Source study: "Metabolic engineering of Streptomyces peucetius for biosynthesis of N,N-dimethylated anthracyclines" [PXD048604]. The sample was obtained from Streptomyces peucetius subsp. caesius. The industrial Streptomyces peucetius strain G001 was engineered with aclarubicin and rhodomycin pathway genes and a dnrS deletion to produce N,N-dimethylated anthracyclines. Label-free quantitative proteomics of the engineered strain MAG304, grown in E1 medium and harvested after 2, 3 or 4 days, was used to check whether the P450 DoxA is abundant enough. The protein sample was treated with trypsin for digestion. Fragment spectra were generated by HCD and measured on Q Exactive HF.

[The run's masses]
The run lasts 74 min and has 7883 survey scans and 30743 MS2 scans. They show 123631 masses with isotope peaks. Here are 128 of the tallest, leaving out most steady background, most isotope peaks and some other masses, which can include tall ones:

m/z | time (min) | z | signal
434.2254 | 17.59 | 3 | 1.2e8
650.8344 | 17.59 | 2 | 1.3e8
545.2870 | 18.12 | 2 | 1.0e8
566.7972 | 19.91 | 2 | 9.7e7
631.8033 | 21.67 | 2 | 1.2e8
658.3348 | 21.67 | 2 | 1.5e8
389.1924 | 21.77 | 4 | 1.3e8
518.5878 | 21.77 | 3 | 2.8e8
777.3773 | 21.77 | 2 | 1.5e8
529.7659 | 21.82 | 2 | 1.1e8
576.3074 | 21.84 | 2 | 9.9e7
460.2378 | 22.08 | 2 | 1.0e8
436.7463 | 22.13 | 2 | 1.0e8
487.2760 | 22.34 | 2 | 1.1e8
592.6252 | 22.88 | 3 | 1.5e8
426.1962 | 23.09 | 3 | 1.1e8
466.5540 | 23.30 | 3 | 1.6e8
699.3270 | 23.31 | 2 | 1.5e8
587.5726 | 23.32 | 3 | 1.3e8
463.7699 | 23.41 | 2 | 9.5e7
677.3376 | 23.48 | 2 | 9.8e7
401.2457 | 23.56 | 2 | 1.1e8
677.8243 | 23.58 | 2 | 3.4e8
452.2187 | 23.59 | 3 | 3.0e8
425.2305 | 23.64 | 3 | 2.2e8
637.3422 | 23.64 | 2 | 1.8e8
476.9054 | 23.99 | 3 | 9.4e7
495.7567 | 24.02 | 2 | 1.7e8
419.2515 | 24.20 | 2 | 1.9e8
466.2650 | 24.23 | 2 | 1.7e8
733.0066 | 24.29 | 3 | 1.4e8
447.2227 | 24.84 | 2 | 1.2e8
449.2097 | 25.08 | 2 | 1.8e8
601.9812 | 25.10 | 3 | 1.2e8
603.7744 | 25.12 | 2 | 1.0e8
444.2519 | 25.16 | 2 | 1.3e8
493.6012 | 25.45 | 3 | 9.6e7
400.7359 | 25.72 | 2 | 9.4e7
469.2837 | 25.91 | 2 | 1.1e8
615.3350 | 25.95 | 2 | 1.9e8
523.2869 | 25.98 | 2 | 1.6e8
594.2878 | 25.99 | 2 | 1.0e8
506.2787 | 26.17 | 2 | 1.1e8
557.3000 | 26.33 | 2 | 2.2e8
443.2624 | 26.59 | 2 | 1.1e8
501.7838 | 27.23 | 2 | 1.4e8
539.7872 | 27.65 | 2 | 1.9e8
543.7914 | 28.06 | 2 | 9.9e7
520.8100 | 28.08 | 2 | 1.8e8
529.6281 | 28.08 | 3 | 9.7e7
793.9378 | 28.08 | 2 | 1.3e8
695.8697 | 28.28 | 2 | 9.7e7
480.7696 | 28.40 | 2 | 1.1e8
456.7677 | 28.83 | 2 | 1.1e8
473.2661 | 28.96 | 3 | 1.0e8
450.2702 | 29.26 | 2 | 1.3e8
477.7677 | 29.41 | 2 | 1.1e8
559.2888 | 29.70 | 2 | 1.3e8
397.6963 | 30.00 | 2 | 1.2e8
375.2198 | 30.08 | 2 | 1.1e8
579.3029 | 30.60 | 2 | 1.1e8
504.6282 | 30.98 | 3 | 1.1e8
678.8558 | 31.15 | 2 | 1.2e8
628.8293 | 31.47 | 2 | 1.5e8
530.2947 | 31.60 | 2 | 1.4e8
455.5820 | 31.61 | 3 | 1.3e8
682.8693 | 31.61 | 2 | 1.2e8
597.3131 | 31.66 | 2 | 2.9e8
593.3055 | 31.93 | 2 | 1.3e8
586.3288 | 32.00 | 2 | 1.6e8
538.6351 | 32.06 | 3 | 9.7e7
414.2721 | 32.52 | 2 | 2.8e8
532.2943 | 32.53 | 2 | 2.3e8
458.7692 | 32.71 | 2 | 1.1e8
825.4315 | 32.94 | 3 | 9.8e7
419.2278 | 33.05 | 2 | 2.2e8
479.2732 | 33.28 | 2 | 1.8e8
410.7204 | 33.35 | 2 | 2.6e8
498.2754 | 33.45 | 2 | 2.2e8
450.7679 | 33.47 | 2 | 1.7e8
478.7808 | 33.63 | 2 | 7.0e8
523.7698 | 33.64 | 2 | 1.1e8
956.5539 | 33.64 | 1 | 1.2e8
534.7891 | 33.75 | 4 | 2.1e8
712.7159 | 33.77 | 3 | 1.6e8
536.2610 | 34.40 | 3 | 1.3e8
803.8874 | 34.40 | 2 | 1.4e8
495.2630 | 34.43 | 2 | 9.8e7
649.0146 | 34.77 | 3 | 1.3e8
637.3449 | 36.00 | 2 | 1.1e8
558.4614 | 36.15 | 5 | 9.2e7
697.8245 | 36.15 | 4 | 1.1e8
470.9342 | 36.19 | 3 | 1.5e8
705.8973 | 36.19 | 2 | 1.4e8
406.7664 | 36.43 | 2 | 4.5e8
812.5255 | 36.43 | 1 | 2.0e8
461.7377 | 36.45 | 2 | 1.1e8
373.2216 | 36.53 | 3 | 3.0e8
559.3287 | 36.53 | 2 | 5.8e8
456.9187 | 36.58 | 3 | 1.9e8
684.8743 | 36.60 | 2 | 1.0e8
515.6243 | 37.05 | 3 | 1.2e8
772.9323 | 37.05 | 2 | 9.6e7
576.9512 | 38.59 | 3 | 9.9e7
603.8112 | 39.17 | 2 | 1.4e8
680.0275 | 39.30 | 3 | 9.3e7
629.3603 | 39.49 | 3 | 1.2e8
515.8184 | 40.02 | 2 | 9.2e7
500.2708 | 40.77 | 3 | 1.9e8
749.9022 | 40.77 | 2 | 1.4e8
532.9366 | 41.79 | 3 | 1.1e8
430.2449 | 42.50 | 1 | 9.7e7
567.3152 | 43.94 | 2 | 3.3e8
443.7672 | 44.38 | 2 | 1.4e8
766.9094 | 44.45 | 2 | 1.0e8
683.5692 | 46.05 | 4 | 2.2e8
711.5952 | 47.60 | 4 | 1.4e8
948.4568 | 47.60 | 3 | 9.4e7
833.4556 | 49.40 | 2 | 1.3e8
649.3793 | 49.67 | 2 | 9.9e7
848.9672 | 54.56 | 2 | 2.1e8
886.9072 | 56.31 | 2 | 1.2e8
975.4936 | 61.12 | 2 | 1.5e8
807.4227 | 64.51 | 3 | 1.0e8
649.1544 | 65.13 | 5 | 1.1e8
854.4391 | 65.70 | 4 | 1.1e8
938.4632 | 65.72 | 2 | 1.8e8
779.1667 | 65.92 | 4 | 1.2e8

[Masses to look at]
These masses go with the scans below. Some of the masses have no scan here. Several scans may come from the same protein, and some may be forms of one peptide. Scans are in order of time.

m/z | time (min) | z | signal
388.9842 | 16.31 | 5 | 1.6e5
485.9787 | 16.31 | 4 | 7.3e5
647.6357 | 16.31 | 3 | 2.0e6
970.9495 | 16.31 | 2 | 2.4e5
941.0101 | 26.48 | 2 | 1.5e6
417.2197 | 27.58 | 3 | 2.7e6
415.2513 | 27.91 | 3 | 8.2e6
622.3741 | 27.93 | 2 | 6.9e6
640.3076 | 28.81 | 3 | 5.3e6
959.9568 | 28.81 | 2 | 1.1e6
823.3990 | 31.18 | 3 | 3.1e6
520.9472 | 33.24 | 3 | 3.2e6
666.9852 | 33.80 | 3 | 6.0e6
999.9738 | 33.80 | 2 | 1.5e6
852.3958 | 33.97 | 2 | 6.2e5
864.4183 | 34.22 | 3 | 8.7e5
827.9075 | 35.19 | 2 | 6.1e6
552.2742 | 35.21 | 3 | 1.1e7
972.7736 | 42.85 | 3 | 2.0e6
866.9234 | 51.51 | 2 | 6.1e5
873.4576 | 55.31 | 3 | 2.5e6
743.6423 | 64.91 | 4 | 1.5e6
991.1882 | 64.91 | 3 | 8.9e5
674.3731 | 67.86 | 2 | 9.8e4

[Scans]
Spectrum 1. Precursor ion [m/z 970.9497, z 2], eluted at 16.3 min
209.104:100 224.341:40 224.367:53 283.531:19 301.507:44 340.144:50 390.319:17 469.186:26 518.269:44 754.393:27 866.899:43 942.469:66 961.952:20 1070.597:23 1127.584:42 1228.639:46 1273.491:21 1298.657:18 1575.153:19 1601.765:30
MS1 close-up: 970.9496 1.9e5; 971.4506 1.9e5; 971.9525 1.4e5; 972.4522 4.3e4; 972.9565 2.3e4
Ions assigned: y6 (518.269), y8 (754.393), y10 (942.469), y12 (1127.584), y13 (1228.639), y16 (1601.765), y17^2 (866.899), b2 (209.104), b3 (340.144), b4 (469.186), prec-H2O^2 (961.952)
Peptide candidates: {"AHMEEDTGKSTHVGGATGR": "90%"}

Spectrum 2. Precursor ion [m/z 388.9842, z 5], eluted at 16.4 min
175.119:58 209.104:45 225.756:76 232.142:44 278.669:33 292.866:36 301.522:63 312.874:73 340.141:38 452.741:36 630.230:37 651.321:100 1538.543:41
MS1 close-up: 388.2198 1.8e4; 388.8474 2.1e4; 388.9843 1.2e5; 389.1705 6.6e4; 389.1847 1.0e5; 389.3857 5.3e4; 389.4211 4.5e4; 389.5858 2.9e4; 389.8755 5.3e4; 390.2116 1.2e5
Ions assigned: y1 (175.119), y2 (232.142), b2 (209.104), b3 (340.141)
Peptide candidates: {"AHMEEDTGKSTHVGGATGR": "60%"}

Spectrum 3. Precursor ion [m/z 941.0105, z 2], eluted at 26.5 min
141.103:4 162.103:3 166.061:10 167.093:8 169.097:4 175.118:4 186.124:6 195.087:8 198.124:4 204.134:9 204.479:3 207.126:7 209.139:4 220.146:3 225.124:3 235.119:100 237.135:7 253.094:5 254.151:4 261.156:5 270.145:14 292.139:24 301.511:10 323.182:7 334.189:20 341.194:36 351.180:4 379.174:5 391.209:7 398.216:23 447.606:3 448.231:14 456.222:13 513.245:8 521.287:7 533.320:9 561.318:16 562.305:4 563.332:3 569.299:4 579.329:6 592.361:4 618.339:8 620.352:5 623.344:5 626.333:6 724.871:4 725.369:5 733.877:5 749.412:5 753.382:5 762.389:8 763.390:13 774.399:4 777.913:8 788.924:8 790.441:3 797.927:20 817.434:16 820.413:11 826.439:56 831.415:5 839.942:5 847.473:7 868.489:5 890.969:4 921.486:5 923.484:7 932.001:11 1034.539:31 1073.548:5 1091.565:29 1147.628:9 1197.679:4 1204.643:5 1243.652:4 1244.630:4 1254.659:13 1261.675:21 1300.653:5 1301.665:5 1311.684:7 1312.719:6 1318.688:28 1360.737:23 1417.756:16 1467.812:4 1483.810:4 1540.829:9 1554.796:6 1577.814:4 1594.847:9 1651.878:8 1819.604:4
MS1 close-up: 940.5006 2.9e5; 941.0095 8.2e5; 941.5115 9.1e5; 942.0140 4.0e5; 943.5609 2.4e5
Ions assigned: none
Peptide candidates: no confident match

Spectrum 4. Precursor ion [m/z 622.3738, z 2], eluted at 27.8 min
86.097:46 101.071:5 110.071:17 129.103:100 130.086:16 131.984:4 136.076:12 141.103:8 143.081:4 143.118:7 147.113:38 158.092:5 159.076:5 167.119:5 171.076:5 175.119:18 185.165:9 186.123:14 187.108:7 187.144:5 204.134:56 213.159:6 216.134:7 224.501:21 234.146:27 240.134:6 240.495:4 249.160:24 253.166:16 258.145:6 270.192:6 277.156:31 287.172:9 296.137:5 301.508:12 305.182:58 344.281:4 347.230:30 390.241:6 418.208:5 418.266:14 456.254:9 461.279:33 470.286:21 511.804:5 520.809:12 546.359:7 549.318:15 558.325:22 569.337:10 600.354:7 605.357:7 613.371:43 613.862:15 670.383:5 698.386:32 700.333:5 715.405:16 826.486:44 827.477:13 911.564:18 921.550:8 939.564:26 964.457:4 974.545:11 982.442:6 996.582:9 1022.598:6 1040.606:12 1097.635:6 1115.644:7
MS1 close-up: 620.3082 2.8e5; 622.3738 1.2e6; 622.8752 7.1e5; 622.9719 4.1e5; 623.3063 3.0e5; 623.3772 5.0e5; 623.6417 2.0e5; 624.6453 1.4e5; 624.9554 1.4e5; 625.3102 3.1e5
Ions assigned: y1 (147.113), y2 (204.134), y3 (305.182), y4 (418.266), y5 (546.359), y9 (974.545), b2 (270.192), b4 (456.254), b5 (569.337), b6 (698.386), b7 (826.486), b8 (939.564), b8^2 (470.286), b9 (1040.606), b9^2 (520.809), b10 (1097.635), b10^2 (549.318), y1-H2O (129.103), y1-NH3 (130.086), y2-H2O (186.123), y2-NH3 (187.108), y3-H2O (287.172), b2-NH3 (253.166), b8-H2O (921.550), b8-H2O^2 (461.279), b9-H2O (1022.598), b9-H2O^2 (511.804), a8 (911.564), prec-H2O^2 (613.371), prec-NH3^2 (613.862), internal TG (159.076), internal EK-H2O (240.134), internal EK (258.145), imm. L/I (86.097)
Peptide candidates: {"IRGELEKLTGK": "99%"}

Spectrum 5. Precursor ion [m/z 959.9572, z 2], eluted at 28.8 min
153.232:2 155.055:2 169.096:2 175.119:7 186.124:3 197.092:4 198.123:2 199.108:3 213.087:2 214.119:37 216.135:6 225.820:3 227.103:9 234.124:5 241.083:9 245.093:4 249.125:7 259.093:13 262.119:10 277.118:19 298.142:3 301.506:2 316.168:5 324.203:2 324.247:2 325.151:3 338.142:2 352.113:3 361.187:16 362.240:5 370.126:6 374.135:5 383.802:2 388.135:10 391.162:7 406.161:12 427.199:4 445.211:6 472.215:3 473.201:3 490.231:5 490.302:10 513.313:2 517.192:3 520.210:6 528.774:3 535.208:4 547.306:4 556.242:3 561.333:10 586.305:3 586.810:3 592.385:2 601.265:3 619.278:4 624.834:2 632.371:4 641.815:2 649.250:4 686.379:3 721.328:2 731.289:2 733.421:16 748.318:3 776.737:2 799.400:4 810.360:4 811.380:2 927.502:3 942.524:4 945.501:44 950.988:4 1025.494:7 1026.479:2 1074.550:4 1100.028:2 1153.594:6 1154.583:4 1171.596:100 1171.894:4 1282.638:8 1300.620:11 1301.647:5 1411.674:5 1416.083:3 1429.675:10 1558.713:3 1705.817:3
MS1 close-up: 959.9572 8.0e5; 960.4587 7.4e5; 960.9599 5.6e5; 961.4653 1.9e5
Ions assigned: y3 (362.240), y5 (490.302), y6 (561.333), y7 (632.371), y8 (733.421), y10 (945.501), y11 (1074.550), y12 (1171.596), y12^2 (586.305), y13 (1300.620), y14 (1429.675), y15 (1558.713), y16 (1705.817), b2 (214.119), b3 (361.187), b4 (490.231), b5 (619.278), b6 (748.318), y10-H2O (927.502), y11-H2O^2 (528.774), y12-H2O (1153.594), y12-NH3 (1154.583), y13-H2O (1282.638), y13-H2O^2 (641.815), y14-H2O (1411.674), b2-NH3 (197.092), b4-H2O (472.215), b4-NH3 (473.201), b5-H2O (601.265), b6-NH3 (731.289), a2 (186.124), internal SK-H2O (198.123), internal EP-CO (199.108), internal PD (213.087), internal SK (216.135), internal EP (227.103), internal NF-CO (234.124), internal EE-H2O (241.083), internal FE-CO (249.125), internal EE (259.093), internal NF (262.119), internal FE (277.118), internal EEE-H2O (370.126), internal EEE (388.135), internal NFE (391.162), internal FEE (406.161), internal FEEE (535.208), y12^2 13C (586.810)
Peptide candidates: {"VNFEEEPEPDTAAGASKK": "99%"}

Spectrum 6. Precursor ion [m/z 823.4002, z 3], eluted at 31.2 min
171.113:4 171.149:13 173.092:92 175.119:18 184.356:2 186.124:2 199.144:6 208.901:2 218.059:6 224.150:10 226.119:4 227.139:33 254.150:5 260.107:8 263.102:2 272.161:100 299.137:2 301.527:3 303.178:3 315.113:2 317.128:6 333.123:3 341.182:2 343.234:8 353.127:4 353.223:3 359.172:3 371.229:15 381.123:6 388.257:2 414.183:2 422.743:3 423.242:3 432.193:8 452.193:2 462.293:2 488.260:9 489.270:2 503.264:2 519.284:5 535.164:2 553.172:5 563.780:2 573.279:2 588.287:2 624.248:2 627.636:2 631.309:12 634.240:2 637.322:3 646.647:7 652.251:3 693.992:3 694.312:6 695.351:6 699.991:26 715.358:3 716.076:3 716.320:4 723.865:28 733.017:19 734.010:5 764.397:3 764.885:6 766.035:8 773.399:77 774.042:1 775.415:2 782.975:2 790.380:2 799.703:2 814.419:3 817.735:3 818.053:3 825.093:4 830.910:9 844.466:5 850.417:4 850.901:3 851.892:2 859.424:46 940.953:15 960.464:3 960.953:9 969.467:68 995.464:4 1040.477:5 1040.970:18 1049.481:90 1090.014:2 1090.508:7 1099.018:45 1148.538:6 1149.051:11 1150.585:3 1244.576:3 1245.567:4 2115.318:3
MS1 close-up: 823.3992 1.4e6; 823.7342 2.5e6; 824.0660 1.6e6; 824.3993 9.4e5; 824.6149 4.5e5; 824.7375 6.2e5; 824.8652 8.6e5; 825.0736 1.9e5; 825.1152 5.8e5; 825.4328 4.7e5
Ions assigned: y1 (175.119), y3 (303.178), y5 (488.260), y8 (844.466), y8^2 (422.743), y12^2 (631.309), y13^2 (695.351), y14^2 (723.865), y15^2 (773.399), y16^2 (830.910), y17^2 (859.424), y18^2 (940.953), y19^2 (969.467), y20^2 (1049.481), y21^2 (1099.018), y21^3 (733.017), y22^3 (766.035), b2 (173.092), b3 (272.161), b4 (371.229), b6 (588.287), y12-NH3 (1244.576), y14-NH3^2 (715.358), y15-H2O^2 (764.397), y15-NH3^2 (764.885), y17-H2O^2 (850.417), y19-H2O^2 (960.464), y19-NH3^2 (960.953), y20-H2O^2 (1040.477), y20-NH3^2 (1040.970), y21-H2O^2 (1090.014), y21-NH3^2 (1090.508), b3-H2O (254.150), a4 (343.234), internal AV (171.113), internal VV-CO (171.149), internal GK (186.124), internal VV (199.144), internal C[Carbamidomethyl]G (218.059), internal VC[Carbamidomethyl] (260.107), internal VC[Carbamidomethyl]G (317.128), internal VVC[Carbamidomethyl] (359.172), internal C[Carbamidomethyl]GY (381.123), y8^2 13C (423.242)
Peptide candidates: {"TAVVC[Carbamidomethyl]GYGDVGKGC[Carbamidomethyl]AESLRGQGAR": "99%"}
From: Adenosylhomocysteinase (ahcY, A0ABY6I9L0)

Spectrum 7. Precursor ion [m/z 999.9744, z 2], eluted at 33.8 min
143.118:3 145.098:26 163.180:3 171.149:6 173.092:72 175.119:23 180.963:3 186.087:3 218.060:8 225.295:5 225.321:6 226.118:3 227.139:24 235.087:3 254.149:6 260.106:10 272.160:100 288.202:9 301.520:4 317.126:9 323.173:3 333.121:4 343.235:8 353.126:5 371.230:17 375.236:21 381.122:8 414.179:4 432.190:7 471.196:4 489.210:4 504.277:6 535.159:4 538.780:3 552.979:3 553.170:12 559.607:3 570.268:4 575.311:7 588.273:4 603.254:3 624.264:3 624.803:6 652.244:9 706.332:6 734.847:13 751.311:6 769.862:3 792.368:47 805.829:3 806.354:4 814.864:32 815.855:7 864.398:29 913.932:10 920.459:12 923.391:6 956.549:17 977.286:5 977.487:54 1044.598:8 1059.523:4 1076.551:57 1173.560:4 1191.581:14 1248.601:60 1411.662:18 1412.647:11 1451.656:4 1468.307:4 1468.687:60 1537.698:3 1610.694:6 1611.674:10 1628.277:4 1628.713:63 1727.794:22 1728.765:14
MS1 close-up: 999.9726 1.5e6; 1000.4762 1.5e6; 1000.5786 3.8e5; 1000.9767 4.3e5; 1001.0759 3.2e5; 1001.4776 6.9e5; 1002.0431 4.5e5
Compared with scan 6, the neutral mass is about 469.24 Da lighter. Recurring here: scan 6's b2, b3, b4, b6 and y1. Moved by the same mass, divided by the ion's charge: scan 6's y15^2 to 538.780 (y10^2 here), y17^2 to 624.803 (y12^2 here), y18^2 to 706.332 (y13^2 here), y19^2 to 734.847 (y14^2 here), y20^2 to 814.864 (y15^2 here).
Ions assigned: y1 (175.119), y2 (288.202), y3 (375.236), y4 (504.277), y5 (575.311), y7 (792.368), y8 (920.459), y9 (977.487), y10 (1076.551), y10^2 (538.780), y11 (1191.581), y12 (1248.601), y12^2 (624.803), y13 (1411.662), y13^2 (706.332), y14 (1468.687), y14^2 (734.847), y15 (1628.713), y15^2 (814.864), y16 (1727.794), y16^2 (864.398), y17^2 (913.932), b2 (173.092), b3 (272.160), b4 (371.230), b6 (588.273), b9 (923.391), y10-NH3 (1059.523), y11-H2O (1173.560), y14-NH3 (1451.656), y15-H2O (1610.694), y15-NH3 (1611.674), y15-NH3^2 (806.354), b3-H2O (254.149), b6-H2O (570.268), a2 (145.098), a4 (343.235), internal C[Carbamidomethyl]G (218.060), internal VC[Carbamidomethyl] (260.106), internal VC[Carbamidomethyl]G (317.126), internal C[Carbamidomethyl]GY (381.122)
Peptide candidates: {"TAVVC[Carbamidomethyl]GYGDVGKGC[Carbamidomethyl]AESLR": "99%"}
From: Adenosylhomocysteinase (ahcY, A0ABY6I9L0)

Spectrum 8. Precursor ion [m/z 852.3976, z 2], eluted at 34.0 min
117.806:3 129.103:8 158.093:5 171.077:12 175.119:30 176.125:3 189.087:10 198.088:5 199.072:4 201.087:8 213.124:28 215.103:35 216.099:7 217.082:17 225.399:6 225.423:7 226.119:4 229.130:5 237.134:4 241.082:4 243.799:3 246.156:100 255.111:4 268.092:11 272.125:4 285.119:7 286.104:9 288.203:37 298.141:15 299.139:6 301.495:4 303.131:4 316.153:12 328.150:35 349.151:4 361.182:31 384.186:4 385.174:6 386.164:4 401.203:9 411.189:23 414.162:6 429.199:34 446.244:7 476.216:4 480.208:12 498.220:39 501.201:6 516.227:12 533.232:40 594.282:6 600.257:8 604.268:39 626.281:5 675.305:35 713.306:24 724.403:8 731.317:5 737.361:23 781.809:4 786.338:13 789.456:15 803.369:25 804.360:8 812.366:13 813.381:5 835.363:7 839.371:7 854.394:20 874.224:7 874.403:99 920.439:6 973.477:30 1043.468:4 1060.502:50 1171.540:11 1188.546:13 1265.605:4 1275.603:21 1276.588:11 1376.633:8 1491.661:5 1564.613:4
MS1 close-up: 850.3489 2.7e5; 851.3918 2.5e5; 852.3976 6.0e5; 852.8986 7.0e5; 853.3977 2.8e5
Ions assigned: y1 (175.119), y2 (246.156), y3 (361.182), y4 (476.216), y5 (533.232), y6 (604.268), y7 (675.305), y8 (803.369), y9 (874.403), y10 (973.477), y11 (1060.502), y12 (1188.546), y13 (1275.603), y14 (1376.633), y15 (1491.661), b2 (213.124), b3 (328.150), b4 (429.199), b5 (516.227), b7 (731.317), y1-NH3 (158.093), y2-NH3 (229.130), y8-NH3 (786.338), y11-NH3 (1043.468), b4-H2O (411.189), b5-H2O (498.220), b6-H2O (626.281), b7-H2O (713.306), a4 (401.203), internal TS-H2O (171.077), internal TS (189.087), internal SQ-H2O (198.088), internal DT-H2O (199.072), internal VD (215.103), internal SQ (216.099), internal DT (217.082), internal SQS-H2O (285.119), internal VDT-H2O (298.141), internal SQS (303.131), internal VDT (316.153)
Peptide candidates: {"[Acetyl]-AVDTSQSVAQAAGDDAR": "99%"}

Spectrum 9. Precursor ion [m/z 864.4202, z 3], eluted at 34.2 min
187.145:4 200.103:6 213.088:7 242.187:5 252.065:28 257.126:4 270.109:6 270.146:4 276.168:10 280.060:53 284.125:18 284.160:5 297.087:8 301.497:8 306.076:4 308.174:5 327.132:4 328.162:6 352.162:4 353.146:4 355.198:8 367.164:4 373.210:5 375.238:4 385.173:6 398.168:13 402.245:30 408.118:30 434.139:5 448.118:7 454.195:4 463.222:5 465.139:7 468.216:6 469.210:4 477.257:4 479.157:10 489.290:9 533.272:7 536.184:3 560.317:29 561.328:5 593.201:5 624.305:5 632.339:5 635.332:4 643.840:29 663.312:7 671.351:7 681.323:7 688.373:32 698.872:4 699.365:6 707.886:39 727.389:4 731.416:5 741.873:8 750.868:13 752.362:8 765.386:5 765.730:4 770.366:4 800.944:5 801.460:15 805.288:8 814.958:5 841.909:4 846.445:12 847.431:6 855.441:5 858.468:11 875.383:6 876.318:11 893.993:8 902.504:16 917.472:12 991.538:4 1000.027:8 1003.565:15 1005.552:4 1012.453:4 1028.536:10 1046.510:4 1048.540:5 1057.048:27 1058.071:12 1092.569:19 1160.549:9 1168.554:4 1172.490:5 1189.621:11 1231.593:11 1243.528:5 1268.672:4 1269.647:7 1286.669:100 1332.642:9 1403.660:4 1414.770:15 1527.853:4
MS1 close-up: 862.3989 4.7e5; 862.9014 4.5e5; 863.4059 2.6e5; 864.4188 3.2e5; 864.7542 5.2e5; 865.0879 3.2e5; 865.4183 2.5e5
Ions assigned: none
Peptide candidates: unidentified

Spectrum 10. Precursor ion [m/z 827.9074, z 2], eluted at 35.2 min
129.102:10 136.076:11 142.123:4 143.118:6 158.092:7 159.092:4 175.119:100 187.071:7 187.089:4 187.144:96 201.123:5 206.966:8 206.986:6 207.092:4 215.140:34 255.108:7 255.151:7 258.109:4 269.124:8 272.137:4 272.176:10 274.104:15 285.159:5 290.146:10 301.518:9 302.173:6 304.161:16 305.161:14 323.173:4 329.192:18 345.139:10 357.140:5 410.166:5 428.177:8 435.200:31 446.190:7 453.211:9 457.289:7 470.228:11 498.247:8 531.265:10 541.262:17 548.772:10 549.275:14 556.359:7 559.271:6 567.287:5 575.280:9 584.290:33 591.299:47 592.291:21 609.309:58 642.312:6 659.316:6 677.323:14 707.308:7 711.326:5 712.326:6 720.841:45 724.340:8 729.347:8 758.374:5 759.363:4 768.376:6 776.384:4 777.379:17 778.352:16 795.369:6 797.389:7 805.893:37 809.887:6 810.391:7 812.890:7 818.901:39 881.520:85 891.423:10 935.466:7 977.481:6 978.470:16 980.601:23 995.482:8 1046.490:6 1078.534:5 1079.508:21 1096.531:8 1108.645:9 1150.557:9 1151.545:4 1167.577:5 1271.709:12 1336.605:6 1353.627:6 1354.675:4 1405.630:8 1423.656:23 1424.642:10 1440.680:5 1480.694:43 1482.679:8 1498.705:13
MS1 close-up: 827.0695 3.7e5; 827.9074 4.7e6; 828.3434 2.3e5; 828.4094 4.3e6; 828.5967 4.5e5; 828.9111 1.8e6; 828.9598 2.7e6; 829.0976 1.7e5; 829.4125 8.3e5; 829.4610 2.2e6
Ions assigned: y1 (175.119), y2 (290.146), y4 (609.309), y5 (724.340), y6 (795.369), y8 (995.482), y8^2 (498.247), y9 (1096.531), y9^2 (548.772), y10 (1167.577), y10^2 (584.290), y12 (1353.627), y12^2 (677.323), y13 (1440.680), y13^2 (720.841), y14^2 (777.379), b2 (215.140), b3 (302.173), b6 (559.271), b11 (1046.490), b14 (1480.694), y1-NH3 (158.092), y2-H2O (272.137), y4-H2O (591.299), y4-NH3 (592.291), y5-NH3 (707.308), y6-NH3 (778.352), y7-NH3 (891.423), y8-H2O (977.481), y8-NH3 (978.470), y9-H2O (1078.534), y9-NH3 (1079.508), y10-NH3 (1150.557), y10-H2O^2 (575.280), y12-NH3 (1336.605), y13-NH3 (1423.656), y13-NH3^2 (712.326), y14-H2O^2 (768.376), b5-H2O (470.228), b6-H2O (541.262), b7-H2O (642.312), b8-H2O (729.347), a2 (187.144), prec-H2O^2 (818.901), internal GE (187.071), internal LS (201.123), internal GEA (258.109), internal SGE (274.104), internal SGEA (345.139), internal DYR (435.200), imm. Y (136.076)
Peptide candidates: {"TLSGEATSLADYRDR": "99%"}

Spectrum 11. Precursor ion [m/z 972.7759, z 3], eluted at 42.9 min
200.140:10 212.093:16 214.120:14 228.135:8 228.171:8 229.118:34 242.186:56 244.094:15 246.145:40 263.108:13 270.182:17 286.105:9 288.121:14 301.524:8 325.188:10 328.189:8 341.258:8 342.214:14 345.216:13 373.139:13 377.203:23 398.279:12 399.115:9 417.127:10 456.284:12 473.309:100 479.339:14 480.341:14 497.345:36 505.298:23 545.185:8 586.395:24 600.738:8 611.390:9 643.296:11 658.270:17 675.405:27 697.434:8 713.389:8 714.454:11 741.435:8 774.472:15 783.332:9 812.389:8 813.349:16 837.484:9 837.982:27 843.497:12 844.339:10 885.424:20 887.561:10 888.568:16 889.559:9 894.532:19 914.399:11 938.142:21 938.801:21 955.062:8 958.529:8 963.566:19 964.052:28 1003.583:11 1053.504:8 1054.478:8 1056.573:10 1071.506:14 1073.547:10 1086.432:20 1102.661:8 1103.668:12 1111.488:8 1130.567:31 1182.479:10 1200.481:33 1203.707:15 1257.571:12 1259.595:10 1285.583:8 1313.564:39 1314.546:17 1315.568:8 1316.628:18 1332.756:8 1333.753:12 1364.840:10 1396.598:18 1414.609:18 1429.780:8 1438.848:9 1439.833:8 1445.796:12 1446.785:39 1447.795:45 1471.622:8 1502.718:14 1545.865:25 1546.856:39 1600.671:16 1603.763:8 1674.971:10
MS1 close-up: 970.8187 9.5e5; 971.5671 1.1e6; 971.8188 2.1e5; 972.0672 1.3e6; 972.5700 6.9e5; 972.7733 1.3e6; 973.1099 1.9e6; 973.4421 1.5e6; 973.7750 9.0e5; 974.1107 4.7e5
Ions assigned: y2 (246.145), y3 (345.216), y4 (473.309), y5 (586.395), y6 (714.454), y7 (843.497), y8 (958.529), y9 (1073.547), y10 (1130.567), y11 (1259.595), y12 (1316.628), y14 (1502.718), y15 (1603.763), b8 (813.349), b9 (914.399), b11 (1086.432), b12 (1200.481), b12^2 (600.738), b13 (1313.564), b14 (1414.609), b15 (1471.622), b16 (1600.671), y2-H2O (228.135), y2-NH3 (229.118), y3-NH3 (328.189), y4-NH3 (456.284), y6-NH3 (697.434), b3-H2O (286.105), b7-H2O (658.270), b12-H2O (1182.479), b14-H2O (1396.598), internal GEG (244.094), internal TGE (288.121), internal IKV (341.258), internal KVN (342.214), internal DEQ (373.139), internal EGDD (417.127)
Peptide candidates: {"STDGSVEHTGDNLTGEGEGDDEQIKVNL": "99%"}

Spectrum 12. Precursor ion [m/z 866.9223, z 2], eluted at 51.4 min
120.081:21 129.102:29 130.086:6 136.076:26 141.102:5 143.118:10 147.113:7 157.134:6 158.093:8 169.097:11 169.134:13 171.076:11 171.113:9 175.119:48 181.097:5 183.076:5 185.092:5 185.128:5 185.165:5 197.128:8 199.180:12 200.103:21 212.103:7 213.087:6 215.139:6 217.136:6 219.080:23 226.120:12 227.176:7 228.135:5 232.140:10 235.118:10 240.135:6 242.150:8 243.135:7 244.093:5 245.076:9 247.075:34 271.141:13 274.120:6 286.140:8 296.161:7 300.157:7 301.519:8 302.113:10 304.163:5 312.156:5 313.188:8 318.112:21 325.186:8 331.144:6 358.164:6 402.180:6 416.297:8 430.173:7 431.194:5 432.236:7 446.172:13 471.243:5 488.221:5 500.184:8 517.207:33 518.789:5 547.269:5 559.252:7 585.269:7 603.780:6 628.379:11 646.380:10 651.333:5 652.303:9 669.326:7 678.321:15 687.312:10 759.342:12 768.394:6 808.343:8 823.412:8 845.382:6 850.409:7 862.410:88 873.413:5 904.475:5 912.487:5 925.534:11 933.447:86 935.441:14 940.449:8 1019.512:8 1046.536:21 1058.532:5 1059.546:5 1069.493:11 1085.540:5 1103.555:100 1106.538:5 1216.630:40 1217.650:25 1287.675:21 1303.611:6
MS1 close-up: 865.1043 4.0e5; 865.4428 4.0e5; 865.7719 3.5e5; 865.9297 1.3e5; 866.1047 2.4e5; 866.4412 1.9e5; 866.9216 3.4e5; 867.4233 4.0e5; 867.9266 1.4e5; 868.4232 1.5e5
Ions assigned: y1 (175.119), y2 (304.163), y5 (678.321), y7 (862.410), y8 (933.447), y9 (1046.536), y10 (1103.555), y11 (1216.630), y12 (1287.675), b2 (247.075), b3 (318.112), b4 (446.172), b5 (517.207), b7 (687.312), y1-NH3 (158.093), y7-NH3 (845.382), y10-H2O (1085.540), b5-NH3 (500.184), a2 (219.080), internal AP-CO (141.102), internal LG-CO (143.118), internal AL-CO (157.134), internal AP (169.097), internal LG (171.113), internal PS (185.092), internal AL (185.128), internal AQ (200.103), internal LE-CO (215.139), internal ALG (242.150), internal LE (243.135), internal AQA (271.141), internal C[Carbamidomethyl]L (274.120), internal PST (286.140), internal QAL (313.188), internal MAQ (331.144), internal MAQA (402.180), internal PSTC[Carbamidomethyl]L (559.252)
Peptide candidates: {"DMAQALGIAPSTC[Carbamidomethyl]LER": "99%"}

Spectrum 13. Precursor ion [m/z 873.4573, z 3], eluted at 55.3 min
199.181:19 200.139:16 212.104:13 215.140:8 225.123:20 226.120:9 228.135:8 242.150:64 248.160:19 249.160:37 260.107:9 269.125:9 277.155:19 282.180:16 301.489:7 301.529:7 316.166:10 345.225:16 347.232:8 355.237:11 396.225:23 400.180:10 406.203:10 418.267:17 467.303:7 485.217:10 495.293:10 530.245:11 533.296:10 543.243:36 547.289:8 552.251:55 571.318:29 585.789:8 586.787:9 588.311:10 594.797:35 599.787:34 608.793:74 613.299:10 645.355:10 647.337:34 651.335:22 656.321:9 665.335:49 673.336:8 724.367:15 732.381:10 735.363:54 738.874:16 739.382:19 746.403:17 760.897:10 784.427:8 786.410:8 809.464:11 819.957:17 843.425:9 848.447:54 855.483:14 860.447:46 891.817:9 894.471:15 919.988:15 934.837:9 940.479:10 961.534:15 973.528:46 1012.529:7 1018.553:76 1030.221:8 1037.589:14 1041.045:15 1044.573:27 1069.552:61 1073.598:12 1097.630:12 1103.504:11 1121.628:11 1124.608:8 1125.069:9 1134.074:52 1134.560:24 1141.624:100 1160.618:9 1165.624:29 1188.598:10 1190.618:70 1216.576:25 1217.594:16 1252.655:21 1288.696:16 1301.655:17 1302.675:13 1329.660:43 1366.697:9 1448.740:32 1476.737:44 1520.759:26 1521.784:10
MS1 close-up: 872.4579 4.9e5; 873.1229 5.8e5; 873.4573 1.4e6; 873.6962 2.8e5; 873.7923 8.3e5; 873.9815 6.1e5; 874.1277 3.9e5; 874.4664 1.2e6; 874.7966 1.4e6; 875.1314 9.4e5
Ions assigned: y2 (248.160), y3 (347.232), y4 (418.267), y5 (533.296), y6 (647.337), y7 (746.403), y8 (860.447), y9 (973.528), y10 (1044.573), y11 (1141.624), y11^2 (571.318), y12 (1288.696), y17^2 (894.471), y19^2 (1041.045), y22^2 (1252.655), b2 (277.155), b3 (406.203), b9 (1103.504), b9^2 (552.251), b10 (1216.576), b10^2 (608.793), b11 (1329.660), b11^2 (665.335), b12 (1476.737), b12^2 (738.874), y8-NH3 (843.425), y11-NH3 (1124.608), b9-H2O^2 (543.243), b10-H2O^2 (599.787), b11-H2O^2 (656.321), a2 (249.160), a12 (1448.740), internal IN-CO (200.139), internal TL (215.140), internal IN (228.135), internal PAI (282.180), internal FPA (316.166), internal PAIN (396.225), internal VNDA (400.180), internal PAINV (495.293), b12^2 13C (739.382)
Peptide candidates: {"LYEMHRDGTLLFPAINVNDAVTK isolated at M+1": "99%"}
From: Adenosylhomocysteinase (ahcY, A0ABY6I9L0)

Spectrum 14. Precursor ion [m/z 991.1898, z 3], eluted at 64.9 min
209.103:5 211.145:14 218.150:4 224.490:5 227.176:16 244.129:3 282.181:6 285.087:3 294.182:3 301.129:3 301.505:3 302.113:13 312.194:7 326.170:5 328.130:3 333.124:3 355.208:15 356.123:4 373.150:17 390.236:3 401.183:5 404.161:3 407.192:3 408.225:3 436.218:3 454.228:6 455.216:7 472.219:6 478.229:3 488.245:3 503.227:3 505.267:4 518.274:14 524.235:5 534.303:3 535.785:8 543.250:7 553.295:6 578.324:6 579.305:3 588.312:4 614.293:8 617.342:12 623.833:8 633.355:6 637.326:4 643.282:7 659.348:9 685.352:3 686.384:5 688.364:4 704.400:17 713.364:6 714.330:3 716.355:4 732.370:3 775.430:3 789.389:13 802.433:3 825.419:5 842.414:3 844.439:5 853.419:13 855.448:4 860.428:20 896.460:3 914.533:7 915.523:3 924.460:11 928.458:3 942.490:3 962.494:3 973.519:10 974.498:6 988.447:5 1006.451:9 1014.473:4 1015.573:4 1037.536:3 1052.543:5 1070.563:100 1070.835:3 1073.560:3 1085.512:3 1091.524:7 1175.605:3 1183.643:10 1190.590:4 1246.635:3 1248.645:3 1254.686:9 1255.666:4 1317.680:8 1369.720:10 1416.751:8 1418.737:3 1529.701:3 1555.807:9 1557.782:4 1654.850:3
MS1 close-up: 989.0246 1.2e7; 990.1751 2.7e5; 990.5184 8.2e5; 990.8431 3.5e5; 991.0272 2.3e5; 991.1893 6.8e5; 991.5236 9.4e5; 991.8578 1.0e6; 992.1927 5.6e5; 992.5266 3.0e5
Ions assigned: y2 (218.150), y3 (355.208), y4 (518.274), y5 (617.342), y6 (732.370), y7 (789.389), y8 (860.428), y9 (973.519), y10 (1070.563), y10^2 (535.785), y11 (1183.643), y12 (1254.686), y13 (1369.720), y13^2 (685.352), y14 (1555.807), y15 (1654.850), b2 (227.176), b3 (390.236), b4 (505.267), b5 (633.355), b6 (704.400), b8 (914.533), b9 (1015.573), b10 (1175.605), b10^2 (588.312), b11 (1246.635), b11^2 (623.833), b12 (1317.680), b12^2 (659.348), b13 (1416.751), y8-H2O (842.414), y10-H2O (1052.543), b6-H2O (686.384), b10-H2O^2 (579.305), b17-H2O^2 (942.490), internal HA (209.103), internal PL (211.145), internal DK (244.129), internal APL (282.181), internal PLT-H2O (294.182), internal YH (301.129), internal WD (302.113), internal PLT (312.194), internal TC[Carbamidomethyl]A (333.124), internal WDA (373.150), internal VWD (401.183), internal TC[Carbamidomethyl]AA (404.161), internal YDK (407.192), internal PLAGD (454.228), internal PLTC[Carbamidomethyl] (472.219), internal YDKA (478.229), internal PLAGDV (553.295), internal PLTC[Carbamidomethyl]AA (614.293)
Peptide candidates: {"LLYDKAPLTC[Carbamidomethyl]AAVWDALPLAGDVYHAK": "99%"}

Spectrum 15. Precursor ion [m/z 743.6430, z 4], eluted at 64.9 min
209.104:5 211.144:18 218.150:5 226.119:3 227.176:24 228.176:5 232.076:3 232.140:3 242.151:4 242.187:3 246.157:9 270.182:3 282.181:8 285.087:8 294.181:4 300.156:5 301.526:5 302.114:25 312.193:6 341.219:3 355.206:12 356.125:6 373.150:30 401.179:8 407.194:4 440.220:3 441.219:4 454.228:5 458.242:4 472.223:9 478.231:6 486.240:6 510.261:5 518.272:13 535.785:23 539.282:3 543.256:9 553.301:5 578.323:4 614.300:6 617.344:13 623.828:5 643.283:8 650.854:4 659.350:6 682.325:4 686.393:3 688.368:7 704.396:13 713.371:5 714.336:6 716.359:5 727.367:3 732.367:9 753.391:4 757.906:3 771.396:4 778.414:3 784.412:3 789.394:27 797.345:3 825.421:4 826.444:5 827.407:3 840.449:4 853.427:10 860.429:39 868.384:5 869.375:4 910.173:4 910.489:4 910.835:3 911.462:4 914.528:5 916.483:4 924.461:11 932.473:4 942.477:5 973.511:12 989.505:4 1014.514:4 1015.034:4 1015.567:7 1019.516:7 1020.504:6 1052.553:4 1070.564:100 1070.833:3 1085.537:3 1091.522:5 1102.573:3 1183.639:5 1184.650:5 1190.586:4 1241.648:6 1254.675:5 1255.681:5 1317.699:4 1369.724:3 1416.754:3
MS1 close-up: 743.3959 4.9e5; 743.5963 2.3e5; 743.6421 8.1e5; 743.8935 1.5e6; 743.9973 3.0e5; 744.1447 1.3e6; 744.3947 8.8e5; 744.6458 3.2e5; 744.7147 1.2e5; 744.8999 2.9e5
The same neutral mass as scan 14, in a different charge state and at about the same time. Shared peaks include that scan's y7, y8, y9, y10, y10^2, y11, y12 and y13.
Ions assigned: y2 (218.150), y3 (355.206), y4 (518.272), y5 (617.344), y6 (732.367), y7 (789.394), y8 (860.429), y9 (973.511), y10 (1070.564), y10^2 (535.785), y11 (1183.639), y12 (1254.675), y13 (1369.724), y14^2 (778.414), b2 (227.176), b6 (704.396), b8 (914.528), b9 (1015.567), b11^2 (623.828), b12 (1317.699), b12^2 (659.350), b13 (1416.754), b26^3 (942.477), y10-H2O (1052.553), y19-H2O^2 (1020.504), b6-H2O (686.393), b7-NH3 (784.412), internal HA (209.104), internal PL (211.144), internal C[Carbamidomethyl]A (232.076), internal AAV (242.151), internal APL (282.181), internal PLT-H2O (294.181), internal DAL (300.156), internal WD (302.114), internal PLT (312.193), internal WDA (373.150), internal VWD (401.179), internal YDK (407.194), internal PLAGD (454.228), internal PLTC[Carbamidomethyl] (472.223), internal YDKA (478.231), internal PLTC[Carbamidomethyl]A (543.256), internal PLAGDV (553.301), internal PLTC[Carbamidomethyl]AA (614.300), y11 13C (1184.650), y12 13C (1255.681)
Peptide candidates: {"LLYDKAPLTC[Carbamidomethyl]AAVWDALPLAGDVYHAK": "99%"}

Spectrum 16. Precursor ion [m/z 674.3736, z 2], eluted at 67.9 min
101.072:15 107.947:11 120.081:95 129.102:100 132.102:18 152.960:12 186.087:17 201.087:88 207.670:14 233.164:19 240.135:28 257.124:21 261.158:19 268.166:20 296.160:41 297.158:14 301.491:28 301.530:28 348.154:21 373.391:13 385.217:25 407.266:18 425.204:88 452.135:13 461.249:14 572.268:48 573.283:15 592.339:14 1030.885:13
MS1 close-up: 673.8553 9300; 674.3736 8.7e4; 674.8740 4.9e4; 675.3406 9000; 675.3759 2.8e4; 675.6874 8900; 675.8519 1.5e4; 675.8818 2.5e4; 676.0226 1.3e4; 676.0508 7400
Ions assigned: y1 (132.102), y3 (407.266), y5 (592.339), b3 (296.160), b4 (425.204), b5 (572.268), y2-H2O (261.158), a3 (268.166), internal AGQ (257.124), internal AEF (348.154), internal AGQK (385.217), internal GQKF (461.249), imm. Q (101.072), imm. F (120.081)
Peptide candidates: {"[Gln->pyro-Glu]-QLAEFLAGQKFI": "99%"}

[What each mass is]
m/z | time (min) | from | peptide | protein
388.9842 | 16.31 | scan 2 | AHMEEDTGKSTHVGGATGR (uncertain) | -
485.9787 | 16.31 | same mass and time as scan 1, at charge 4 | AHMEEDTGKSTHVGGATGR | -
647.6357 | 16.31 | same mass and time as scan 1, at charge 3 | AHMEEDTGKSTHVGGATGR | -
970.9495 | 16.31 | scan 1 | AHMEEDTGKSTHVGGATGR | -
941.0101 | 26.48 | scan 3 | unassigned | -
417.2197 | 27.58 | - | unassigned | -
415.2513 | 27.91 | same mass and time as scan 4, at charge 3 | IRGELEKLTGK | -
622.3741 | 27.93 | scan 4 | IRGELEKLTGK | -
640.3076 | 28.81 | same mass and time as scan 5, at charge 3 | VNFEEEPEPDTAAGASKK | -
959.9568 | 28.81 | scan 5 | VNFEEEPEPDTAAGASKK | -
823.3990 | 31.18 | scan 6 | TAVVC[Carbamidomethyl]GYGDVGKGC[Carbamidomethyl]AESLRGQGAR | ahcY
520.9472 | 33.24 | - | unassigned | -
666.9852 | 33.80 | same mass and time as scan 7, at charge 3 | TAVVC[Carbamidomethyl]GYGDVGKGC[Carbamidomethyl]AESLR | ahcY
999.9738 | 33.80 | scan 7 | TAVVC[Carbamidomethyl]GYGDVGKGC[Carbamidomethyl]AESLR | ahcY
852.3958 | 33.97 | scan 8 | [Acetyl]-AVDTSQSVAQAAGDDAR | -
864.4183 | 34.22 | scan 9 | unassigned | -
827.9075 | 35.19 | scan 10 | TLSGEATSLADYRDR | -
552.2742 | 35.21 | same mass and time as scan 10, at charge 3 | TLSGEATSLADYRDR | -
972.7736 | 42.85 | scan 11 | STDGSVEHTGDNLTGEGEGDDEQIKVNL | -
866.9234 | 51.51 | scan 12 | DMAQALGIAPSTC[Carbamidomethyl]LER | -
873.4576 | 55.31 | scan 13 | LYEMHRDGTLLFPAINVNDAVTK isolated at M+1 | ahcY
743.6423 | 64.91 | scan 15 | LLYDKAPLTC[Carbamidomethyl]AAVWDALPLAGDVYHAK | -
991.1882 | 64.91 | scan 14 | LLYDKAPLTC[Carbamidomethyl]AAVWDALPLAGDVYHAK | -
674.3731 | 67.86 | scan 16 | [Gln->pyro-Glu]-QLAEFLAGQKFI | -

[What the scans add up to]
- Scans 6, 7 and 13: 3 peptides of Adenosylhomocysteinase (ahcY, A0ABY6I9L0). These scans cover residues 216-238 and 267-290 of its 485 residues.